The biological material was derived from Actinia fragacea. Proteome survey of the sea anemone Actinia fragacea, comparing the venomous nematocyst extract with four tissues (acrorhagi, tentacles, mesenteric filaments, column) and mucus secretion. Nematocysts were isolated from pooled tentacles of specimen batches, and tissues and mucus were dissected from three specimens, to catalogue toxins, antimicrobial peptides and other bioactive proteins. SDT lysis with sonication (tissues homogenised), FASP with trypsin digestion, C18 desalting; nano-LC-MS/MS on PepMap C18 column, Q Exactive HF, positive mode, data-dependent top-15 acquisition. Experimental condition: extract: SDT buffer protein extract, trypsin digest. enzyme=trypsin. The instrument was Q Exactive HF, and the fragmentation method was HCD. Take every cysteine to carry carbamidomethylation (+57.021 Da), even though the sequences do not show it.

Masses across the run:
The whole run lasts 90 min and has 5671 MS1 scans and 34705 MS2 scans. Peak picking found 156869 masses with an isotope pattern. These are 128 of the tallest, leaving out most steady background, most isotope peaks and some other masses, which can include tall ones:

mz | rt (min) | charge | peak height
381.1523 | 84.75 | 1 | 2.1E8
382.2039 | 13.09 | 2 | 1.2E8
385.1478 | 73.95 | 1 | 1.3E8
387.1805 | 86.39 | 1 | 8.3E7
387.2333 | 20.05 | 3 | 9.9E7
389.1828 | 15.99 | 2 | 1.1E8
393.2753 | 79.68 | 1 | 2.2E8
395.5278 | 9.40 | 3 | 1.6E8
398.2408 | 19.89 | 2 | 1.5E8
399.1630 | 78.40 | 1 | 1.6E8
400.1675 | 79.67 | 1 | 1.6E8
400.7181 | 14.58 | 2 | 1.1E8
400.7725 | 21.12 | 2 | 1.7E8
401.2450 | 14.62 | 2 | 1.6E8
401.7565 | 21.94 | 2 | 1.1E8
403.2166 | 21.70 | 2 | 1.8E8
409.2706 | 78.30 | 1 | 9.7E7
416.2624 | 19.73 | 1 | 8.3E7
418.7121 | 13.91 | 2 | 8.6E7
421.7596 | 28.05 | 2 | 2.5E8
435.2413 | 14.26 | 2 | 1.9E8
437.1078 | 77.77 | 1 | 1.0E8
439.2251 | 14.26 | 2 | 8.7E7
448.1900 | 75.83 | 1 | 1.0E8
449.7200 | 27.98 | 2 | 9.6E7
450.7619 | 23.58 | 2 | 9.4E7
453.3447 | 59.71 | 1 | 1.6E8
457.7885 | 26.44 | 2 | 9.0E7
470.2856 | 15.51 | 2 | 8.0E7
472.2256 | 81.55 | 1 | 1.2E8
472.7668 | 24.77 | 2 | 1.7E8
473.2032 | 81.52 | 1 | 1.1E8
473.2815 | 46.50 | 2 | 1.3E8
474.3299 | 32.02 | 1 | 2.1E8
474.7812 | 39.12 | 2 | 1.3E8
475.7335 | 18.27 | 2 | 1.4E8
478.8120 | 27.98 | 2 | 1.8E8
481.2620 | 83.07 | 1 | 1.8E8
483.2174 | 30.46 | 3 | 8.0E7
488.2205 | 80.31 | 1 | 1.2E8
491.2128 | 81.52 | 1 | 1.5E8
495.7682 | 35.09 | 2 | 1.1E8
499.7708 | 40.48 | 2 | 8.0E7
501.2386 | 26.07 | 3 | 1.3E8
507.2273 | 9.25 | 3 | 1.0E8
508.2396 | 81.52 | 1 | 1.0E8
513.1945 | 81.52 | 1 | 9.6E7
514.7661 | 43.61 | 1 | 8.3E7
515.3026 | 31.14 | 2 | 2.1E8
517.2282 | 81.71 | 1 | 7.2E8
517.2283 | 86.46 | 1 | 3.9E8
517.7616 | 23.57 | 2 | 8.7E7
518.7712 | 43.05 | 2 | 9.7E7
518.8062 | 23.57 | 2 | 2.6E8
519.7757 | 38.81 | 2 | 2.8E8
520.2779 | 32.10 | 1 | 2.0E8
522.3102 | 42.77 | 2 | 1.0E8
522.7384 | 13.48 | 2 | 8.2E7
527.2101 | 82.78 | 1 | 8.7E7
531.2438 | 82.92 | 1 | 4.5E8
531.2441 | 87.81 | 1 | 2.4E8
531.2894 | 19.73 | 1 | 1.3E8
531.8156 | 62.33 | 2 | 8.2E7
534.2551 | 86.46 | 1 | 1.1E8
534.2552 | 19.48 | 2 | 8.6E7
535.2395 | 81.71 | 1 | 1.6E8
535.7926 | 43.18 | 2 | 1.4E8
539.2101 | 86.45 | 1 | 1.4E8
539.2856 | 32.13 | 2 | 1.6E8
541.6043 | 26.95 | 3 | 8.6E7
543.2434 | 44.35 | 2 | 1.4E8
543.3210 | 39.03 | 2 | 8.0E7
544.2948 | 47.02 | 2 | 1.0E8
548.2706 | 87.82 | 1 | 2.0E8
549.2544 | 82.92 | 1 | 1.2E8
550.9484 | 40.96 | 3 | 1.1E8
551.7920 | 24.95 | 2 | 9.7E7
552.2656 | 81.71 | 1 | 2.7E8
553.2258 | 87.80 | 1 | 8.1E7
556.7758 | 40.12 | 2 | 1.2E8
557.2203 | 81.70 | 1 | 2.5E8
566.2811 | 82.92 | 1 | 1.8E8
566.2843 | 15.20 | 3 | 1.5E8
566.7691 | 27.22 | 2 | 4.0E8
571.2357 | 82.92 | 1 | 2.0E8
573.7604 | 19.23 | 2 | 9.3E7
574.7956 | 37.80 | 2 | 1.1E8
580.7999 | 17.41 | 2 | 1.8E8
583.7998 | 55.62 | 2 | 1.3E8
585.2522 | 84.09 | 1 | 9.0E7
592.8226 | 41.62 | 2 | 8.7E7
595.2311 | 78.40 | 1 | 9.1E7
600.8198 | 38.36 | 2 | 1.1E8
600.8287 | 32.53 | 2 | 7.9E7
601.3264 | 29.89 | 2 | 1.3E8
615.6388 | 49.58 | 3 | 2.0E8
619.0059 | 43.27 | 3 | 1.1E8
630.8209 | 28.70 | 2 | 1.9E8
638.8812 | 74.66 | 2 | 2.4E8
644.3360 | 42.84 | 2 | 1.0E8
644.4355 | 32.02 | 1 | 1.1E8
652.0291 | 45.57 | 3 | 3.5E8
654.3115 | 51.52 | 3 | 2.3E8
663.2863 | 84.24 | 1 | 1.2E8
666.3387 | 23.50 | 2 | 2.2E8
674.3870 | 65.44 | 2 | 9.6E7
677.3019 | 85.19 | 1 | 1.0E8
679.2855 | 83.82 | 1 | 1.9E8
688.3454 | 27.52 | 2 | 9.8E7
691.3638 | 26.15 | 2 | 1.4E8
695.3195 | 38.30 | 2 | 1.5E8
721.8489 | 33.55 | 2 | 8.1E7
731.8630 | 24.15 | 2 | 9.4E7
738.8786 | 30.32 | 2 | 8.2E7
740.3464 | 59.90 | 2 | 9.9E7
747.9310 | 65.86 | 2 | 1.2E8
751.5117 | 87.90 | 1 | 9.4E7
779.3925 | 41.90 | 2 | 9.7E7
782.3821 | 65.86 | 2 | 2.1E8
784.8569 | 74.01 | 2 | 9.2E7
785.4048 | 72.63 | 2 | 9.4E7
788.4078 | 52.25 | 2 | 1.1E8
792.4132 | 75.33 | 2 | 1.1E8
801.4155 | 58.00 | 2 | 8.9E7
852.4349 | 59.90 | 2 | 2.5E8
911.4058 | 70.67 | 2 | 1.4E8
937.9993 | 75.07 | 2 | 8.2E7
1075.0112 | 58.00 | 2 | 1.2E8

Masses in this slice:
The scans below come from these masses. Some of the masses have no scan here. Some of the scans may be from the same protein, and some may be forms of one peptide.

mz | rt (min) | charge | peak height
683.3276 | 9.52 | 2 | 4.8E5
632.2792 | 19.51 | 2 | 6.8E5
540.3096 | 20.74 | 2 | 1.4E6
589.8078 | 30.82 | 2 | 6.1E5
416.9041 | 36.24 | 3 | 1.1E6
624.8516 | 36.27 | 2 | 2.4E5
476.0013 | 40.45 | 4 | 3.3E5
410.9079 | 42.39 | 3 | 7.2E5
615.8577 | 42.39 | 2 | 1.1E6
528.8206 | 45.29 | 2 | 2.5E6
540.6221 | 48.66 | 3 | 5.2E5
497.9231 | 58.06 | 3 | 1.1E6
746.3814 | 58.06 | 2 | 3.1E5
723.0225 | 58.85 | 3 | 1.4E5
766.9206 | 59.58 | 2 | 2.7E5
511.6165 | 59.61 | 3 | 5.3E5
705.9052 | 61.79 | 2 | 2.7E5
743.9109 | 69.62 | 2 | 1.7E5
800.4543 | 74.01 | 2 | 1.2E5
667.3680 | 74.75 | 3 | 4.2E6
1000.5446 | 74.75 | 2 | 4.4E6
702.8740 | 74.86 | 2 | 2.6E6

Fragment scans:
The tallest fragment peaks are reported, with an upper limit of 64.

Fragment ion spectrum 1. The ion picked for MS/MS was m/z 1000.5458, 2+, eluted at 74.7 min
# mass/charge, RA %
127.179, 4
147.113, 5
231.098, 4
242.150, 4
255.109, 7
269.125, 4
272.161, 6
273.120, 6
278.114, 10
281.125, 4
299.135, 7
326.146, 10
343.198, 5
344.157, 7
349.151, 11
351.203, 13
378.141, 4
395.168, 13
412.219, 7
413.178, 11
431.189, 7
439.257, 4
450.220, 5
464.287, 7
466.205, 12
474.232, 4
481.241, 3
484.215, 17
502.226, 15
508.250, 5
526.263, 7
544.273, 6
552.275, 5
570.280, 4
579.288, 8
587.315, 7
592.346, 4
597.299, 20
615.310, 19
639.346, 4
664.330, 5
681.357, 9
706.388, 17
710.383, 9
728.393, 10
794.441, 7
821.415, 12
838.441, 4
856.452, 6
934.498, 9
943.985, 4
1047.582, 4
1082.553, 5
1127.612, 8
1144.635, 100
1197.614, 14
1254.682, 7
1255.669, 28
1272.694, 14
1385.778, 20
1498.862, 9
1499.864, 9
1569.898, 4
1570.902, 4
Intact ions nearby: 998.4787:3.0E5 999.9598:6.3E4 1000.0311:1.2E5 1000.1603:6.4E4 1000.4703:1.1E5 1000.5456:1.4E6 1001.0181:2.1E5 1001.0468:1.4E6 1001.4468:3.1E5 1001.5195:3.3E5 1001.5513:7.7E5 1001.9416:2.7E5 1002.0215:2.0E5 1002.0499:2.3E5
Fragment matches: 147.113 (y1) | 351.203 (y3) | 464.287 (y4) | 592.346 (y5) | 706.388 (y6) | 821.415 (y7) | 934.498 (y8) | 1047.582 (y9) | 1144.635 (y10) | 1272.694 (y11) | 1385.778 (y12) | 1498.862 (y13) | 1569.898 (y14) | 273.120 (b4) | 344.157 (b5) | 431.189 (b6) | 502.226 (b7) | 615.310 (b8) | 728.393 (b9) | 856.452 (b10) | 1127.612 (y10-NH3) | 1254.682 (y11-H2O) | 1255.669 (y11-NH3) | 255.109 (b4-H2O) | 326.146 (b5-H2O) | 413.178 (b6-H2O) | 484.215 (b7-H2O) | 597.299 (b8-H2O) | 710.383 (b9-H2O) | 838.441 (b10-H2O) | 474.232 (a7) | 587.315 (a8) | 242.150 (internal LQ) | 272.161 (internal SAL) | 343.198 (internal ASAL) | 439.257 (internal PLLD) | 681.357 (internal PLLDNQ) | 1499.864 (y13 iso1) | 1570.902 (y14 iso1)
Proposed sequence: AGGSASALLQPLLDNQIGFK
Confidence: 0.99
Source protein: Proteasome subunit beta (LOC116289169, A0A6P8H9Q8, Actinia tenebrosa)

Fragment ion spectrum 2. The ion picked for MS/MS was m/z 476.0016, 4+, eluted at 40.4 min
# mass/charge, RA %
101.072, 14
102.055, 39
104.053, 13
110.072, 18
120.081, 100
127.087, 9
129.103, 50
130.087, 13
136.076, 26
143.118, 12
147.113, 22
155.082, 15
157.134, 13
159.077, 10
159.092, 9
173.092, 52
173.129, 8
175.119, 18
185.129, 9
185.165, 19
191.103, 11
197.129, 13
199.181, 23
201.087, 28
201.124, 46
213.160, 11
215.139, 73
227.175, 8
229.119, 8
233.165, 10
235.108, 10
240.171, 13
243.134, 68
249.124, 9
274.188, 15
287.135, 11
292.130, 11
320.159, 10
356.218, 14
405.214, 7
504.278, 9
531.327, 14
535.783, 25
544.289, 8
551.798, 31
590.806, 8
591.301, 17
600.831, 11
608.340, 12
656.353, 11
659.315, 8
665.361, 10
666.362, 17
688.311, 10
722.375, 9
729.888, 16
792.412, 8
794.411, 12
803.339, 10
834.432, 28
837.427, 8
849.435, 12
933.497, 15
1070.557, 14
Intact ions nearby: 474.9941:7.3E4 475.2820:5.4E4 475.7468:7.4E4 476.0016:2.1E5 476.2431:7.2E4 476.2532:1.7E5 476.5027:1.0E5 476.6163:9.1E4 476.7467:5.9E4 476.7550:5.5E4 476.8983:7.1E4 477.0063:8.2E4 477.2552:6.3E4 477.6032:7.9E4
Fragment matches: 175.119 (y1) | 274.188 (y2) | 531.327 (y4) | 834.432 (y7) | 933.497 (y8) | 1070.557 (y9) | 535.783 (y9++) | 656.353 (y11++) | 729.888 (y12++) | 794.411 (y13++) | 201.087 (b2) | 590.806 (y10-H2O++) | 591.301 (y10-NH3++) | 173.092 (a2) | 101.072 (Imm-Q) | 102.055 (Imm-E) | 110.072 (Imm-H) | 120.081 (Imm-F)
Proposed sequence: AELEFLQHVSTDKEVR
Confidence: 0.99
Source protein: Thimet oligopeptidase-like (LOC116297513, A0A6P8HZ08, Actinia tenebrosa)

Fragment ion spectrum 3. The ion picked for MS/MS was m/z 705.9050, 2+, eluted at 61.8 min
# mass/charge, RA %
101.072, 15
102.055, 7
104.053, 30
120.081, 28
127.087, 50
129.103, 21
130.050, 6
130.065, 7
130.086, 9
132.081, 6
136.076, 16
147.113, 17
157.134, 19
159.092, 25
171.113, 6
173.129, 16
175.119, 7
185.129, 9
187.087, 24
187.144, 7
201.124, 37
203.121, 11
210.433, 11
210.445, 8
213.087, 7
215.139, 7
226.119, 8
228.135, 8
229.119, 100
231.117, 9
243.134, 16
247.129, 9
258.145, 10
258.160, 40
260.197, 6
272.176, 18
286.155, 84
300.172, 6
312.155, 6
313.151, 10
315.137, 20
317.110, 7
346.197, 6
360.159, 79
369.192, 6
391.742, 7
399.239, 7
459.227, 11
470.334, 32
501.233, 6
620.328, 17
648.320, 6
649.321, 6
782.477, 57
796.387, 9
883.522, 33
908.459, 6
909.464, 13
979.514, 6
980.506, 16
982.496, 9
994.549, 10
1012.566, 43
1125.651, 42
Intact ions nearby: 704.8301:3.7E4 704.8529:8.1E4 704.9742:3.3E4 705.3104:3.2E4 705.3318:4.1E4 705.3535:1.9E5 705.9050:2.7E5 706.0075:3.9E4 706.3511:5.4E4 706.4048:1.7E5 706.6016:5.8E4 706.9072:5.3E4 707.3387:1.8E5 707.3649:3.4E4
Fragment matches: 147.113 (y1) | 260.197 (y2) | 470.334 (y4) | 782.477 (y7) | 391.742 (y7++) | 883.522 (y8) | 1012.566 (y9) | 1125.651 (y10) | 286.155 (b2) | 399.239 (b3) | 129.103 (y1-H2O) | 130.086 (y1-NH3) | 994.549 (y9-H2O) | 258.160 (a2) | 313.151 (internal PTN) | 102.055 (Imm-E) | 159.092 (Imm-W)
Proposed sequence: VWIETPTNPLLK
Confidence: 0.99
Source protein: cystathionine gamma-lyase (LOC116290948, A0A6P8HG42, Actinia tenebrosa)

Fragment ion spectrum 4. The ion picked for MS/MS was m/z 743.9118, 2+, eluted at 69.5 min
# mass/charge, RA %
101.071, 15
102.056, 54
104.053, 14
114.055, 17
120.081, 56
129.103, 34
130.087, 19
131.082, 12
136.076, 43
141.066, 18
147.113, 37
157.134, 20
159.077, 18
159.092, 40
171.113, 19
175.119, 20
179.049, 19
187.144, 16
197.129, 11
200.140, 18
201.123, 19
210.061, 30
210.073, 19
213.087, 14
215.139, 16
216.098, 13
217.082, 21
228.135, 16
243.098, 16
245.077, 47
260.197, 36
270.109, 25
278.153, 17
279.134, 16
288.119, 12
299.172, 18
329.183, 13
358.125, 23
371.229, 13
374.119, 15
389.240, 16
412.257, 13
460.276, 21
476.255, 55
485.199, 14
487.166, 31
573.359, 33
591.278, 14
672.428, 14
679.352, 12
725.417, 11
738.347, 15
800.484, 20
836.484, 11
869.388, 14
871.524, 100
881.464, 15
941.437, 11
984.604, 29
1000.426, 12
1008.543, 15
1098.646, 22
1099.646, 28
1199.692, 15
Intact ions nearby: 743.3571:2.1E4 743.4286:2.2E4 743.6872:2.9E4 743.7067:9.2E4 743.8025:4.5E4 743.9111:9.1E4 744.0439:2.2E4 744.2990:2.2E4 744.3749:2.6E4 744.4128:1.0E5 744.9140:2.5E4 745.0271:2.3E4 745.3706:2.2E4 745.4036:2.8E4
Fragment matches: 147.113 (y1) | 260.197 (y2) | 389.240 (y3) | 460.276 (y4) | 573.359 (y5) | 672.428 (y6) | 800.484 (y7) | 871.524 (y8) | 984.604 (y9) | 1098.646 (y10) | 1199.692 (y11) | 159.077 (b2) | 288.119 (b3) | 129.103 (y1-H2O) | 130.087 (y1-NH3) | 371.229 (y3-H2O) | 141.066 (b2-H2O) | 270.109 (b3-H2O) | 485.199 (b5-H2O) | 131.082 (a2) | 299.172 (internal NIA) | 329.183 (internal TNI) | 412.257 (internal IAQV) | 101.071 (Imm-Q) | 102.056 (Imm-E) | 1099.646 (y10 iso1)
Proposed sequence: ASETNIAQVLAELK
Confidence: 0.99
Source protein: AP complex subunit beta (LOC116292641, A0A6P8HJ22, Actinia tenebrosa)

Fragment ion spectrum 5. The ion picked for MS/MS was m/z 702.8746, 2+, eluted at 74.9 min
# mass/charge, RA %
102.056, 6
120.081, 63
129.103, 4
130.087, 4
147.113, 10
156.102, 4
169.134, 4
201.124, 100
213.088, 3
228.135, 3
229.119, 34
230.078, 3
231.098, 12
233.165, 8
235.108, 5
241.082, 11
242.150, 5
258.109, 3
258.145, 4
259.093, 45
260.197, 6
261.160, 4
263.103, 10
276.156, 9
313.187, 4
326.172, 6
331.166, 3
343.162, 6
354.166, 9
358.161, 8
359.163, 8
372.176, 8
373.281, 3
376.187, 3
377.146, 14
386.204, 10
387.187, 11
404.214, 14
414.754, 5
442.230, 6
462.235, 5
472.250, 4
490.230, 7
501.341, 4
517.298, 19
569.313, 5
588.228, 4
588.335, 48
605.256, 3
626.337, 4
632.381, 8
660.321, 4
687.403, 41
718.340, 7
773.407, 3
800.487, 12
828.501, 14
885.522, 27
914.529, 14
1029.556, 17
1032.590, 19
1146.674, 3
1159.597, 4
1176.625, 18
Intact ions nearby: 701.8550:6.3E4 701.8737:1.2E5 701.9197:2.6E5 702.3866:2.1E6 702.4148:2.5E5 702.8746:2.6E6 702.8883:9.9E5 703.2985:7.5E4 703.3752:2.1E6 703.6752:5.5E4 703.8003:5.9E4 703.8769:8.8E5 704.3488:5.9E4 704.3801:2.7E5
Fragment matches: 147.113 (y1) | 276.156 (y2) | 404.214 (y3) | 517.298 (y4) | 588.335 (y5) | 687.403 (y6) | 800.487 (y7) | 914.529 (y8) | 1029.556 (y9) | 1176.625 (y10) | 229.119 (b2) | 376.187 (b3) | 605.256 (b5) | 718.340 (b6) | 129.103 (y1-H2O) | 130.087 (y1-NH3) | 258.145 (y2-H2O) | 386.204 (y3-H2O) | 387.187 (y3-NH3) | 1159.597 (y10-NH3) | 588.228 (b5-NH3) | 201.124 (a2) | 228.135 (internal NL) | 230.078 (internal DN) | 233.165 (internal IF-CO) | 235.108 (internal FD-CO) | 242.150 (internal LQ) | 258.109 (internal QE) | 261.160 (internal IF) | 263.103 (internal FD) | 313.187 (internal ALQ) | 343.162 (internal DNL) | 377.146 (internal FDN) | 442.230 (internal DNLV) | 490.230 (internal IFDN) | 102.056 (Imm-E) | 120.081 (Imm-F)
Proposed sequence: DIFDNLVALQEK
Confidence: 0.99
Source protein: Thimet oligopeptidase-like (LOC116297513, A0A6P8HZ08, Actinia tenebrosa)
Likely interfering peptide: EEIFGPVMQILK, 2+, precursor 702.39. Ions: 259.093 (b2) | 260.197 (y2) | 372.176 (b3) | 373.281 (y3) | 501.341 (y4) | 632.381 (y5) | 828.501 (y7) | 885.522 (y8) | 1032.590 (y9)

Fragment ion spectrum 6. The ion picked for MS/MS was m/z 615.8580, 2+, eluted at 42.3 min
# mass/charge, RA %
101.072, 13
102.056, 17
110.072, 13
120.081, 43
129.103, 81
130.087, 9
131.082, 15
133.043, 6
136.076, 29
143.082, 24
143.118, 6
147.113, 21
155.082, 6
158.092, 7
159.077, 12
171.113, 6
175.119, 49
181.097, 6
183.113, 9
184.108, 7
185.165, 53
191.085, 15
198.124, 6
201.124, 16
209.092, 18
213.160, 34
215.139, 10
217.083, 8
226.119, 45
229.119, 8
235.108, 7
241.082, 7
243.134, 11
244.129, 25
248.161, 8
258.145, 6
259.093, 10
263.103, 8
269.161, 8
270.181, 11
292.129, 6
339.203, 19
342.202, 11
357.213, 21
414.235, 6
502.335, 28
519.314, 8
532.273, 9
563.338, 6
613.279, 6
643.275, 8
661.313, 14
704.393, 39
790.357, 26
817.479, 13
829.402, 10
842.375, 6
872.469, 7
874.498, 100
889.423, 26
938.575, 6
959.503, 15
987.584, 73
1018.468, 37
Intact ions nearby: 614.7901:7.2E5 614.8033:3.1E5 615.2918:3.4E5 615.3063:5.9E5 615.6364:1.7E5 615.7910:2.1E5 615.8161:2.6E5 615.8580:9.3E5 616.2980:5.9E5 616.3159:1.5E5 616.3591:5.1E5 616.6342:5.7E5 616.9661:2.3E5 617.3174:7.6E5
Fragment matches: 175.119 (y1) | 502.335 (y4) | 704.393 (y6) | 817.479 (y7) | 874.498 (y8) | 987.584 (y9) | 244.129 (b2) | 357.213 (b3) | 414.235 (b4) | 158.092 (y1-NH3) | 226.119 (b2-H2O) | 339.203 (b3-H2O) | 258.145 (internal GIS)
Proposed sequence: DKLGISDTLIR
Confidence: 0.99
Source protein: cystathionine gamma-lyase (LOC116290948, A0A6P8HG42, Actinia tenebrosa)

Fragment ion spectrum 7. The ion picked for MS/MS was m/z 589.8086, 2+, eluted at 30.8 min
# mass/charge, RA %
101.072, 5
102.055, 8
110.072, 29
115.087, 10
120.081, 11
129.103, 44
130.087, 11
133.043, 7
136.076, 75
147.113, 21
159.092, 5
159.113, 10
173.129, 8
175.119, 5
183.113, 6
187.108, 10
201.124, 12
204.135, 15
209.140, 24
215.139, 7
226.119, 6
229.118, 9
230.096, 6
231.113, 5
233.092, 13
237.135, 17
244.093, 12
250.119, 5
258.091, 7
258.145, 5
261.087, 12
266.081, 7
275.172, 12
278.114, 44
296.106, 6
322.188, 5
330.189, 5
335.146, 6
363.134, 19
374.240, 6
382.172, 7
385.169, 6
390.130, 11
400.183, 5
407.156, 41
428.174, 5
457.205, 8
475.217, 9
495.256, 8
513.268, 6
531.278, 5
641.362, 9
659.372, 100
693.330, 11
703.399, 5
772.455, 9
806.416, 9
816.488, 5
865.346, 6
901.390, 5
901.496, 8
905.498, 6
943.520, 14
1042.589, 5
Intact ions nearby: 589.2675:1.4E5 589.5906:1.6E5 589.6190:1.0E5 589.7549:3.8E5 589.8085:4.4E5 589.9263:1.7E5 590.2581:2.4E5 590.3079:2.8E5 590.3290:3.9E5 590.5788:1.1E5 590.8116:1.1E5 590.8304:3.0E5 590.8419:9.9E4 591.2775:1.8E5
Fragment matches: 147.113 (y1) | 659.372 (y7) | 330.189 (y7++) | 772.455 (y8) | 901.496 (y9) | 278.114 (b2) | 407.156 (b3) | 129.103 (y1-H2O) | 130.087 (y1-NH3) | 641.362 (y7-H2O) | 261.087 (b2-NH3) | 390.130 (b3-NH3) | 250.119 (a2) | 215.139 (internal TL) | 244.093 (internal NE) | 400.183 (internal PGSGT) | 513.268 (internal PGSGTL) | 102.055 (Imm-E) | 136.076 (Imm-Y)
Proposed sequence: YNEIPGSGTLK
Confidence: 0.80
Other contenders: other (confidence 0.20)
Source protein: Cholesterol side-chain cleavage enzyme, mitochondrial (LOC116299173, A0A6P8I8V3, Actinia tenebrosa), if the peptide is right

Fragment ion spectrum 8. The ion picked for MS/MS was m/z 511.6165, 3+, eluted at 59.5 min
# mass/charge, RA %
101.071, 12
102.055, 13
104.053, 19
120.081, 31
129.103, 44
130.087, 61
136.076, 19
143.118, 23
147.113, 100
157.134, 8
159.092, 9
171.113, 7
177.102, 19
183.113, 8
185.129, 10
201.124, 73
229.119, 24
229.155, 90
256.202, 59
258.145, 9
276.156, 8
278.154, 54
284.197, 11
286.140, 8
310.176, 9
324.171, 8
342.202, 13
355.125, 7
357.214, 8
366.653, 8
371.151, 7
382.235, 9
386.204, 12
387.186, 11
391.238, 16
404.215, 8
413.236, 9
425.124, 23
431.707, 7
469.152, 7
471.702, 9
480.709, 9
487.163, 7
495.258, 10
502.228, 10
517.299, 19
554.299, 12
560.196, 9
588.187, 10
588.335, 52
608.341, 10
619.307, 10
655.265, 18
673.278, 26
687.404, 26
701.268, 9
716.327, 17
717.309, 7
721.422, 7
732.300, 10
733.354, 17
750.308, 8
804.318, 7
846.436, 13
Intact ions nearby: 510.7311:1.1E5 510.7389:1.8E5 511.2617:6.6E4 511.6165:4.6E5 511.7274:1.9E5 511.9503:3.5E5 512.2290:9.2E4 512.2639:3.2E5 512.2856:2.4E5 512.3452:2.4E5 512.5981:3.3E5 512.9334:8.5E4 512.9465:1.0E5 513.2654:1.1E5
Relative to scan 5, the neutral mass is about 128.09 Da heavier. The peaks in common include scan 5's y1, y2, y3, y4, y5 and y6. Moved by the same mass: scan 5's b2 to 357.214 (b3 here), b5 to 733.354 (b6 here), b6 to 846.436 (b7 here).
Fragment matches: 147.113 (y1) | 276.156 (y2) | 404.215 (y3) | 517.299 (y4) | 588.335 (y5) | 687.404 (y6) | 357.214 (b3) | 619.307 (b5) | 733.354 (b6) | 846.436 (b7) | 129.103 (y1-H2O) | 130.087 (y1-NH3) | 258.145 (y2-H2O) | 386.204 (y3-H2O) | 387.186 (y3-NH3) | 716.327 (b6-NH3) | 284.197 (internal LVA) | 101.071 (Imm-Q) | 102.055 (Imm-E) | 120.081 (Imm-F)
Proposed sequence: KDIFDNLVALQEK
Confidence: 0.99
Source protein: Thimet oligopeptidase-like (LOC116297513, A0A6P8HZ08, Actinia tenebrosa)

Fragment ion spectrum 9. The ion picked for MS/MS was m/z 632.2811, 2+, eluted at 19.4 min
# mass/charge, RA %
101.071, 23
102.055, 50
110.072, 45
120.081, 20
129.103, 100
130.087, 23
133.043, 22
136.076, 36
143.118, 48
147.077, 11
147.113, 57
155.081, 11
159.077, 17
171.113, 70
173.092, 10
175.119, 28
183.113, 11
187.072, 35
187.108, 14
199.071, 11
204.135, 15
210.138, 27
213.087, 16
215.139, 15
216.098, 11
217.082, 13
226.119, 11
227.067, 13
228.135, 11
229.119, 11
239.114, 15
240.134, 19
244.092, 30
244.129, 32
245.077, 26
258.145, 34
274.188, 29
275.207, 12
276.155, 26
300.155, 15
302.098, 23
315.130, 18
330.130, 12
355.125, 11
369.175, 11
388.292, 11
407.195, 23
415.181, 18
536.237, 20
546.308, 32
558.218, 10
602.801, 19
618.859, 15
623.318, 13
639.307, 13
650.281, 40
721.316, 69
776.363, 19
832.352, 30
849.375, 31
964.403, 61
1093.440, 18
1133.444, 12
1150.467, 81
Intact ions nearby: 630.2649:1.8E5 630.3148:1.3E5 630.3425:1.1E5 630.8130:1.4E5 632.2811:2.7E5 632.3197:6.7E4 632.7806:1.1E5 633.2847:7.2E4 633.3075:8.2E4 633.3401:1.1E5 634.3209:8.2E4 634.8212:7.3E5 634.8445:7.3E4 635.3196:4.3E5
Fragment matches: 147.113 (y1) | 276.155 (y2) | 407.195 (y3) | 536.237 (y4) | 650.281 (y5) | 721.316 (y6) | 849.375 (y7) | 964.403 (y8) | 1093.440 (y9) | 1150.467 (y10) | 171.113 (b2) | 300.155 (b3) | 415.181 (b4) | 129.103 (y1-H2O) | 130.087 (y1-NH3) | 258.145 (y2-H2O) | 832.352 (y7-NH3) | 1133.444 (y10-NH3) | 143.118 (a2) | 159.077 (internal GE-CO) | 187.072 (internal GE) | 216.098 (internal DQ-CO) | 217.082 (internal ED-CO) | 227.067 (internal ED-H2O) | 244.092 (internal DQ) | 245.077 (internal ED) | 302.098 (internal GED) | 315.130 (internal DQA) | 101.071 (Imm-Q) | 102.055 (Imm-E)
Proposed sequence: LGEDQANEMEK
Confidence: 0.99
Source protein: Reticulocalbin-3 (LOC116295890, A0A6P8HTJ0, Actinia tenebrosa)

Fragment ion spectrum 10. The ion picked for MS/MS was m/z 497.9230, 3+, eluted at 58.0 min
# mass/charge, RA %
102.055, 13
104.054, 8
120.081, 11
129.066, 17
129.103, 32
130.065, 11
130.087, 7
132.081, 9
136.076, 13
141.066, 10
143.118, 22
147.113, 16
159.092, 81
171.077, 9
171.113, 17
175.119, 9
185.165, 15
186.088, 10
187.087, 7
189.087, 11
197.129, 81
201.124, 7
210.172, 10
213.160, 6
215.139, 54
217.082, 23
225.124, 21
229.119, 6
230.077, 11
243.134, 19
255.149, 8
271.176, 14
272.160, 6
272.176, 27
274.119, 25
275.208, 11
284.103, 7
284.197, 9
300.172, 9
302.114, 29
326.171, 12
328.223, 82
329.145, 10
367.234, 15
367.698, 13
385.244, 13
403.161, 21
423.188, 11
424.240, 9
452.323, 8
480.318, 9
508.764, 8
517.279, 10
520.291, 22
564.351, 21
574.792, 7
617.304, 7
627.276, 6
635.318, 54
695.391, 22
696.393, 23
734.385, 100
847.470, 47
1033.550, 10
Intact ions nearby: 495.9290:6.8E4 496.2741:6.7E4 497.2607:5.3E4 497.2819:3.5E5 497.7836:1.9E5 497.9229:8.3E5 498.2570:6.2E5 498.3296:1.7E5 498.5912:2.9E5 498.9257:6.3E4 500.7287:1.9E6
Fragment matches: 147.113 (y1) | 275.208 (y2) | 520.291 (y4) | 635.318 (y5) | 734.385 (y6) | 367.698 (y6++) | 847.470 (y7) | 424.240 (y7++) | 1033.550 (y8) | 517.279 (y8++) | 574.792 (y9++) | 243.134 (b2) | 129.103 (y1-H2O) | 130.087 (y1-NH3) | 617.304 (y5-H2O) | 508.764 (y8-NH3++) | 225.124 (b2-H2O) | 326.171 (b3-H2O) | 627.276 (b5-H2O) | 102.055 (a1) | 215.139 (a2) | 185.165 (internal IV-CO) | 189.087 (internal TD-CO) | 213.160 (internal IV) | 217.082 (internal TD) | 230.077 (internal DN) | 272.176 (internal WI-CO) | 274.119 (internal DW-CO) | 300.172 (internal WI) | 302.114 (internal DW) | 329.145 (internal VDN) | 403.161 (internal TDW) | 104.054 (Imm-M) | 159.092 (Imm-W)
Proposed sequence: ELTDWIVDNMKK
Confidence: 0.99
Source protein: Reticulocalbin-3 (LOC116295890, A0A6P8HTJ0, Actinia tenebrosa)

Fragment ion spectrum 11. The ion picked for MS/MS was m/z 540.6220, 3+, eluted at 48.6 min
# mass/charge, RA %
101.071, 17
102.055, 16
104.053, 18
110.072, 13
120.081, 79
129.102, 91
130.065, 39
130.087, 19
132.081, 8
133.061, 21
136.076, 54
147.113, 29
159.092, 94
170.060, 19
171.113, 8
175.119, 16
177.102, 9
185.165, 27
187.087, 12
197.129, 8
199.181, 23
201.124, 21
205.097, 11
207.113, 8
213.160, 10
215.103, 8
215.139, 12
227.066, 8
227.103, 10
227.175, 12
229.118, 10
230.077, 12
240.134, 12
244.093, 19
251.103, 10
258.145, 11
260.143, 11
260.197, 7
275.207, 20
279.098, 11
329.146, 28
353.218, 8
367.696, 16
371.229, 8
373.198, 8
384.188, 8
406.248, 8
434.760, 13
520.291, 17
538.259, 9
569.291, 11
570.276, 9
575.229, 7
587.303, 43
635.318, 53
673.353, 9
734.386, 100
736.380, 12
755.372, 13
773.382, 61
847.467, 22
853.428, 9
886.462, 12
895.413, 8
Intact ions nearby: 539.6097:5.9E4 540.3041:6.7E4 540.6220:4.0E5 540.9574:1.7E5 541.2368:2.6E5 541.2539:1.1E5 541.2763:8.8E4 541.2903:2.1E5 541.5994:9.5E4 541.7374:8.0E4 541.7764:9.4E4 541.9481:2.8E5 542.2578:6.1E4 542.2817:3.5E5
Relative to scan 10, this peptide measures about 128.10 Da heavier. Shared peaks include that scan's y1, y2, y4, y5, y6, y6++ and y7. Shifted by that mass: scan 10's b2 to 371.229 (b3 here).
Fragment matches: 147.113 (y1) | 275.207 (y2) | 406.248 (y3) | 520.291 (y4) | 635.318 (y5) | 734.386 (y6) | 367.696 (y6++) | 847.467 (y7) | 258.145 (b2) | 371.229 (b3) | 587.303 (b5) | 773.382 (b6) | 886.462 (b7) | 129.102 (y1-H2O) | 130.087 (y1-NH3) | 240.134 (b2-H2O) | 353.218 (b3-H2O) | 569.291 (b5-H2O) | 570.276 (b5-NH3) | 755.372 (b6-H2O) | 185.165 (internal IV-CO) | 197.129 (internal LT-H2O) | 213.160 (internal IV) | 215.103 (internal VD) | 215.139 (internal LT) | 230.077 (internal DN) | 260.143 (internal MK) | 329.146 (internal VDN) | 102.055 (Imm-E) | 104.053 (Imm-M) | 159.092 (Imm-W)
Proposed sequence: KELTDWIVDNMKK
Confidence: 0.99
Source protein: Reticulocalbin-3 (LOC116295890, A0A6P8HTJ0, Actinia tenebrosa)

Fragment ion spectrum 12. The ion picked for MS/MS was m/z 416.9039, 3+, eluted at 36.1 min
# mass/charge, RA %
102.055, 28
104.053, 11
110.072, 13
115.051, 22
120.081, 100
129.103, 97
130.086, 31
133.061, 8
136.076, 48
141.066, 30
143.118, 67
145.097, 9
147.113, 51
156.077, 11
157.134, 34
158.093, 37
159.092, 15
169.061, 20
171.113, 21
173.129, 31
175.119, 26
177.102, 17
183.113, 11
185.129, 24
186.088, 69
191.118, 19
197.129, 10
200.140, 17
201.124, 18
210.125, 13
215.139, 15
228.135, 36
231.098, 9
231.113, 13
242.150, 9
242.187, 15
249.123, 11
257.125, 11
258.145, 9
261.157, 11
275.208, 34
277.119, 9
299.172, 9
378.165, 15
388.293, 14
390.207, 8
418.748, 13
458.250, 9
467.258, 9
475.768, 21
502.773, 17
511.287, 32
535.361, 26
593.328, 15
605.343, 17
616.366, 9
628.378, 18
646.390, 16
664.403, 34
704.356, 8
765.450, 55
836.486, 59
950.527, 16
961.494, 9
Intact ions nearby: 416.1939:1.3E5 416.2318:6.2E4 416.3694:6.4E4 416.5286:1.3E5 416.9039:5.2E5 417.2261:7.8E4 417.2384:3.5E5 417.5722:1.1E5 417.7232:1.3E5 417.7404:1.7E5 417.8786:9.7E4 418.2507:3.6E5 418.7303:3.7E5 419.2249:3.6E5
Fragment matches: 147.113 (y1) | 275.208 (y2) | 388.293 (y3) | 535.361 (y4) | 664.403 (y5) | 765.450 (y6) | 836.486 (y7) | 418.748 (y7++) | 950.527 (y8) | 475.768 (y8++) | 511.287 (y9++) | 115.051 (b2) | 228.135 (b3) | 299.172 (b4) | 129.103 (y1-H2O) | 130.086 (y1-NH3) | 646.390 (y5-H2O) | 467.258 (y8-NH3++) | 502.773 (y9-NH3++) | 210.125 (b3-H2O) | 200.140 (a3) | 143.118 (internal GL-CO) | 157.134 (internal LA-CO) | 158.093 (internal AN-CO) | 171.113 (internal GL) | 185.129 (internal LA) | 186.088 (internal AN) | 231.098 (internal TE) | 242.150 (internal GLA) | 242.187 (internal LK) | 249.123 (internal EF-CO) | 257.125 (internal ANA) | 261.157 (internal FL) | 277.119 (internal EF) | 378.165 (internal TEF) | 102.055 (Imm-E) | 120.081 (Imm-F)
Proposed sequence: GGLANATEFLKK
Confidence: 0.99
Source protein: cystathionine gamma-lyase (LOC116290948, A0A6P8HG42, Actinia tenebrosa)

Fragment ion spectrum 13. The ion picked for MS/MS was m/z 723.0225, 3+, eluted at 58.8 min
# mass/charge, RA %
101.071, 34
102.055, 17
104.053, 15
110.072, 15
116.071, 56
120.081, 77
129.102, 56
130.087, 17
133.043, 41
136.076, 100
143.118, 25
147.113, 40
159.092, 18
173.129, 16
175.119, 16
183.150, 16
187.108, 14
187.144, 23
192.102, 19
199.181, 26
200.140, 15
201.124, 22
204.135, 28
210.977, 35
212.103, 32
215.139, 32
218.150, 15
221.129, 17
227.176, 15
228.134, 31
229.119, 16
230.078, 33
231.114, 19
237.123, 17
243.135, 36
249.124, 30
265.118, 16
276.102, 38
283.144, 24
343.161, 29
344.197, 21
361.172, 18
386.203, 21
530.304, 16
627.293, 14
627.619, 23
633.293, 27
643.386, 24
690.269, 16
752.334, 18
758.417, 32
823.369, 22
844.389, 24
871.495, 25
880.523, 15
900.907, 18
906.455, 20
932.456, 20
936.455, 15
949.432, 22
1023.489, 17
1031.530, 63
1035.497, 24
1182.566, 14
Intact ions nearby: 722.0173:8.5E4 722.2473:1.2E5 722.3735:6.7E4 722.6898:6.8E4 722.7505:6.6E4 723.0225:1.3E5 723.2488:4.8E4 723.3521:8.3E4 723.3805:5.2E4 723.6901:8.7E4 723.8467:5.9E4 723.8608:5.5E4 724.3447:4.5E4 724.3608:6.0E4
Fragment matches: 147.113 (y1) | 204.135 (y2) | 932.456 (y9) | 900.907 (y16++) | 949.432 (y17++) | 633.293 (y17+++) | 130.087 (y1-NH3) | 187.108 (y2-NH3) | 844.389 (y8-NH3) | 129.102 (a2) | 690.269 (internal PNTDFD) | 110.072 (Imm-H) | 120.081 (Imm-F) | 136.076 (Imm-Y)
Proposed sequence: VGLPNTDFDYLANHSYGVGK
Confidence: 0.90
Source protein: Nanos homolog 1-like (LOC116308425, A0A6P8JE25, Actinia tenebrosa)

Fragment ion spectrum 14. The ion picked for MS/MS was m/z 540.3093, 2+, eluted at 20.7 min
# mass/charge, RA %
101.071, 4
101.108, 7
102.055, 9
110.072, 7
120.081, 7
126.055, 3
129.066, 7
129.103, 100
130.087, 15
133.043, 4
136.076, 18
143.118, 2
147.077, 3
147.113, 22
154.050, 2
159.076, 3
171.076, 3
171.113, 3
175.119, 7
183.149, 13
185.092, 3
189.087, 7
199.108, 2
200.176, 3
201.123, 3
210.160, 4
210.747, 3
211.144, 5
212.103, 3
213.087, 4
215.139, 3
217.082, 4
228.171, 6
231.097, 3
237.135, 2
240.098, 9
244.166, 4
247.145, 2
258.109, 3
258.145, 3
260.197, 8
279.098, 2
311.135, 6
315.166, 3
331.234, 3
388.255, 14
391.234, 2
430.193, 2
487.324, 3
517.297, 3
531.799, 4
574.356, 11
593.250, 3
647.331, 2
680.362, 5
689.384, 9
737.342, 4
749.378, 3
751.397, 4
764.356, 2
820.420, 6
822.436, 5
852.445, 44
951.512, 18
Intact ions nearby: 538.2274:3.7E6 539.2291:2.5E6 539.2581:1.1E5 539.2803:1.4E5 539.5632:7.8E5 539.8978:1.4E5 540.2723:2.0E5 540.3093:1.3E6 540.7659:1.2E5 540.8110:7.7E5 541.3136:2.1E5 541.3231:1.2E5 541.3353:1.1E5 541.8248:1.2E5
Fragment matches: 147.113 (y1) | 260.197 (y2) | 331.234 (y3) | 388.255 (y4) | 487.324 (y5) | 244.166 (y5++) | 574.356 (y6) | 689.384 (y7) | 852.445 (y8) | 951.512 (y9) | 228.171 (b2) | 391.234 (b3) | 749.378 (b7) | 820.420 (b8) | 129.103 (y1-H2O) | 130.087 (y1-NH3) | 210.160 (b2-H2O) | 211.144 (b2-NH3) | 101.108 (a1) | 200.176 (a2) | 531.799 (parent-NH3++) | 101.071 (internal GA-CO) | 129.066 (internal GA) | 279.098 (internal YD) | 315.166 (internal SVGA) | 136.076 (Imm-Y)
Proposed sequence: KVYDSVGALK
Confidence: 0.99
Source protein: Thimet oligopeptidase-like (LOC116297513, A0A6P8HZ08, Actinia tenebrosa)

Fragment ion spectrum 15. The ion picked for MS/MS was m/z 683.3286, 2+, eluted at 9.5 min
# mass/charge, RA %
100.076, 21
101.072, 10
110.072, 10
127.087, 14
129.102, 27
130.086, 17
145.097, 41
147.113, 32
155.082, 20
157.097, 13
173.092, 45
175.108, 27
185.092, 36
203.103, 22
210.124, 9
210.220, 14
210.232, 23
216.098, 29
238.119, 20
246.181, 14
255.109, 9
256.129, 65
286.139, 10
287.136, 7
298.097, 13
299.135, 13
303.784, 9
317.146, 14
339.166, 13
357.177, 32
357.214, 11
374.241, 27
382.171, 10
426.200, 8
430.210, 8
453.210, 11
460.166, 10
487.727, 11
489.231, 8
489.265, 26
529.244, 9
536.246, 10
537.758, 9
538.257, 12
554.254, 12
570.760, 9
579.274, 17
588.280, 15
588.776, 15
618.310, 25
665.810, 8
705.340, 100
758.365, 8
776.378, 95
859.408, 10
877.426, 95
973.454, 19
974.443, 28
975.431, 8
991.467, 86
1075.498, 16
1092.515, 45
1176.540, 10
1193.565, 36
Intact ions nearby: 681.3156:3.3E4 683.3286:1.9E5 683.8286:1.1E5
Fragment matches: 147.113 (y1) | 246.181 (y2) | 374.241 (y3) | 489.265 (y4) | 618.310 (y5) | 705.340 (y6) | 776.378 (y7) | 877.426 (y8) | 1193.565 (y11) | 173.092 (b2) | 287.136 (b3) | 489.231 (b5) | 129.102 (y1-H2O) | 130.086 (y1-NH3) | 357.214 (y3-NH3) | 758.365 (y7-H2O) | 859.408 (y8-H2O) | 430.210 (y8-H2O++) | 1176.540 (y11-NH3) | 588.280 (y11-H2O++) | 588.776 (y11-NH3++) | 155.082 (b2-H2O) | 145.097 (a2) | 175.108 (internal TT-CO) | 185.092 (internal TT-H2O) | 203.103 (internal TT) | 216.098 (internal TN) | 299.135 (internal TNT-H2O) | 317.146 (internal TNT) | 460.166 (internal SEDQ) | 101.072 (Imm-Q)
Proposed sequence: ATNTTTASEDQVK
Confidence: 0.99
Source protein: Cholesterol side-chain cleavage enzyme, mitochondrial (LOC116299173, A0A6P8I8V3, Actinia tenebrosa)

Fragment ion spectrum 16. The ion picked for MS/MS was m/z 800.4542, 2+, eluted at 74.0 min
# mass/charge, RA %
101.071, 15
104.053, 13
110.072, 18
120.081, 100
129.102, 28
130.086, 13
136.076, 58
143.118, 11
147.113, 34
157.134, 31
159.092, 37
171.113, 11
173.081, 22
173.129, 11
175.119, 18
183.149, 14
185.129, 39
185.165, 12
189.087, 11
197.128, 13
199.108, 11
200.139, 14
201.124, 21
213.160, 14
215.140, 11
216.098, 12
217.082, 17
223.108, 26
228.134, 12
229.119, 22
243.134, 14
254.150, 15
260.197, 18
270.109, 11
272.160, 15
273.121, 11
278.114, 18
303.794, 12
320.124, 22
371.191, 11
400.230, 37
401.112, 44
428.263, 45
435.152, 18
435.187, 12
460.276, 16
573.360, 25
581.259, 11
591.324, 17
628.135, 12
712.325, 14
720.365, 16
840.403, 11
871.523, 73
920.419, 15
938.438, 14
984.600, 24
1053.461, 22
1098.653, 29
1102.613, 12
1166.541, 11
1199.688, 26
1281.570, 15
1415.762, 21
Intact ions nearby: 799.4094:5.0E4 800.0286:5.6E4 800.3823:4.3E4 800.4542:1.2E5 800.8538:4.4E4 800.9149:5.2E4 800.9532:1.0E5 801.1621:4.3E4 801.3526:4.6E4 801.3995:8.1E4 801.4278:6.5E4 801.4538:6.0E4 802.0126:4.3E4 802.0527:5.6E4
Compared with scan 4, the neutral mass is about 113.08 Da heavier. Recurring here: scan 4's y1, y2, y4, y5, y8, y9, y10 and y11. Shifted by that mass: scan 4's b2 to 272.160 (b3 here).
Fragment matches: 147.113 (y1) | 260.197 (y2) | 460.276 (y4) | 573.360 (y5) | 871.523 (y8) | 984.600 (y9) | 1098.653 (y10) | 1199.688 (y11) | 1415.762 (y13) | 185.129 (b2) | 272.160 (b3) | 129.102 (y1-H2O) | 130.086 (y1-NH3) | 254.150 (b3-H2O) | 157.134 (a2) | 101.071 (Imm-Q)
Proposed sequence: LASETNIAQVLAELK
Confidence: 0.99
Source protein: AP complex subunit beta (LOC116292641, A0A6P8HJ22, Actinia tenebrosa)

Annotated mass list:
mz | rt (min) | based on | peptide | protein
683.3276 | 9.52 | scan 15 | ATNTTTASEDQVK | Cholesterol side-chain cleavage enzyme, mitochondrial (A0A6P8I8V3)
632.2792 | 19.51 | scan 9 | LGEDQANEMEK | Reticulocalbin-3 (A0A6P8HTJ0)
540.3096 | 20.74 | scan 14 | KVYDSVGALK | Thimet oligopeptidase-like (A0A6P8HZ08)
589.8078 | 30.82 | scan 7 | YNEIPGSGTLK (uncertain) | Cholesterol side-chain cleavage enzyme, mitochondrial (A0A6P8I8V3), if the peptide is right
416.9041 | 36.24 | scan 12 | GGLANATEFLKK | cystathionine gamma-lyase (A0A6P8HG42)
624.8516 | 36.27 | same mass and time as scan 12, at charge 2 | GGLANATEFLKK | cystathionine gamma-lyase (A0A6P8HG42)
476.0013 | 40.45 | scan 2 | AELEFLQHVSTDKEVR | Thimet oligopeptidase-like (A0A6P8HZ08)
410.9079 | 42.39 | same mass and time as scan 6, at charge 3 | DKLGISDTLIR | cystathionine gamma-lyase (A0A6P8HG42)
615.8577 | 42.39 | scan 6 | DKLGISDTLIR | cystathionine gamma-lyase (A0A6P8HG42)
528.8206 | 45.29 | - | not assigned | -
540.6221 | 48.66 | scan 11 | KELTDWIVDNMKK | Reticulocalbin-3 (A0A6P8HTJ0)
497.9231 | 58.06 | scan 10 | ELTDWIVDNMKK | Reticulocalbin-3 (A0A6P8HTJ0)
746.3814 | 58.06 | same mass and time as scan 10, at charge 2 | ELTDWIVDNMKK | Reticulocalbin-3 (A0A6P8HTJ0)
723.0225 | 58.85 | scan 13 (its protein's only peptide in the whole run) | VGLPNTDFDYLANHSYGVGK | Nanos homolog 1-like (A0A6P8JE25) (rests on one peptide)
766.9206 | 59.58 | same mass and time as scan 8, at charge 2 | KDIFDNLVALQEK | Thimet oligopeptidase-like (A0A6P8HZ08)
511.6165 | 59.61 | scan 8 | KDIFDNLVALQEK | Thimet oligopeptidase-like (A0A6P8HZ08)
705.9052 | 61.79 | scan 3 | VWIETPTNPLLK | cystathionine gamma-lyase (A0A6P8HG42)
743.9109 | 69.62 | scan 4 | ASETNIAQVLAELK | AP complex subunit beta (A0A6P8HJ22)
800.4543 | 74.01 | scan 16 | LASETNIAQVLAELK | AP complex subunit beta (A0A6P8HJ22)
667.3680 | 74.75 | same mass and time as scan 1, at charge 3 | AGGSASALLQPLLDNQIGFK | Proteasome subunit beta (A0A6P8H9Q8)
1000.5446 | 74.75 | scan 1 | AGGSASALLQPLLDNQIGFK | Proteasome subunit beta (A0A6P8H9Q8)
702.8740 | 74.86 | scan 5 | DIFDNLVALQEK | Thimet oligopeptidase-like (A0A6P8HZ08)

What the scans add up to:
- Scans 2, 5, 8 and 14: 4 peptides of Thimet oligopeptidase-like (LOC116297513, A0A6P8HZ08, Actinia tenebrosa). These scans cover residues 33-42, 67-82 and 103-115 of its 665 residues.
- Scans 3, 6 and 12: 3 peptides of cystathionine gamma-lyase (LOC116290948, A0A6P8HG42, Actinia tenebrosa). These scans cover residues 152-163, 318-329 and 363-373 of its 400 residues.
- Scans 4 and 16: 2 peptides of AP complex subunit beta (LOC116292641, A0A6P8HJ22, Actinia tenebrosa). These scans cover residues 346-360 of its 939 residues.
- Scans 9, 10 and 11: 3 peptides of Reticulocalbin-3 (LOC116295890, A0A6P8HTJ0, Actinia tenebrosa). These scans cover residues 57-67 and 95-107 of its 318 residues.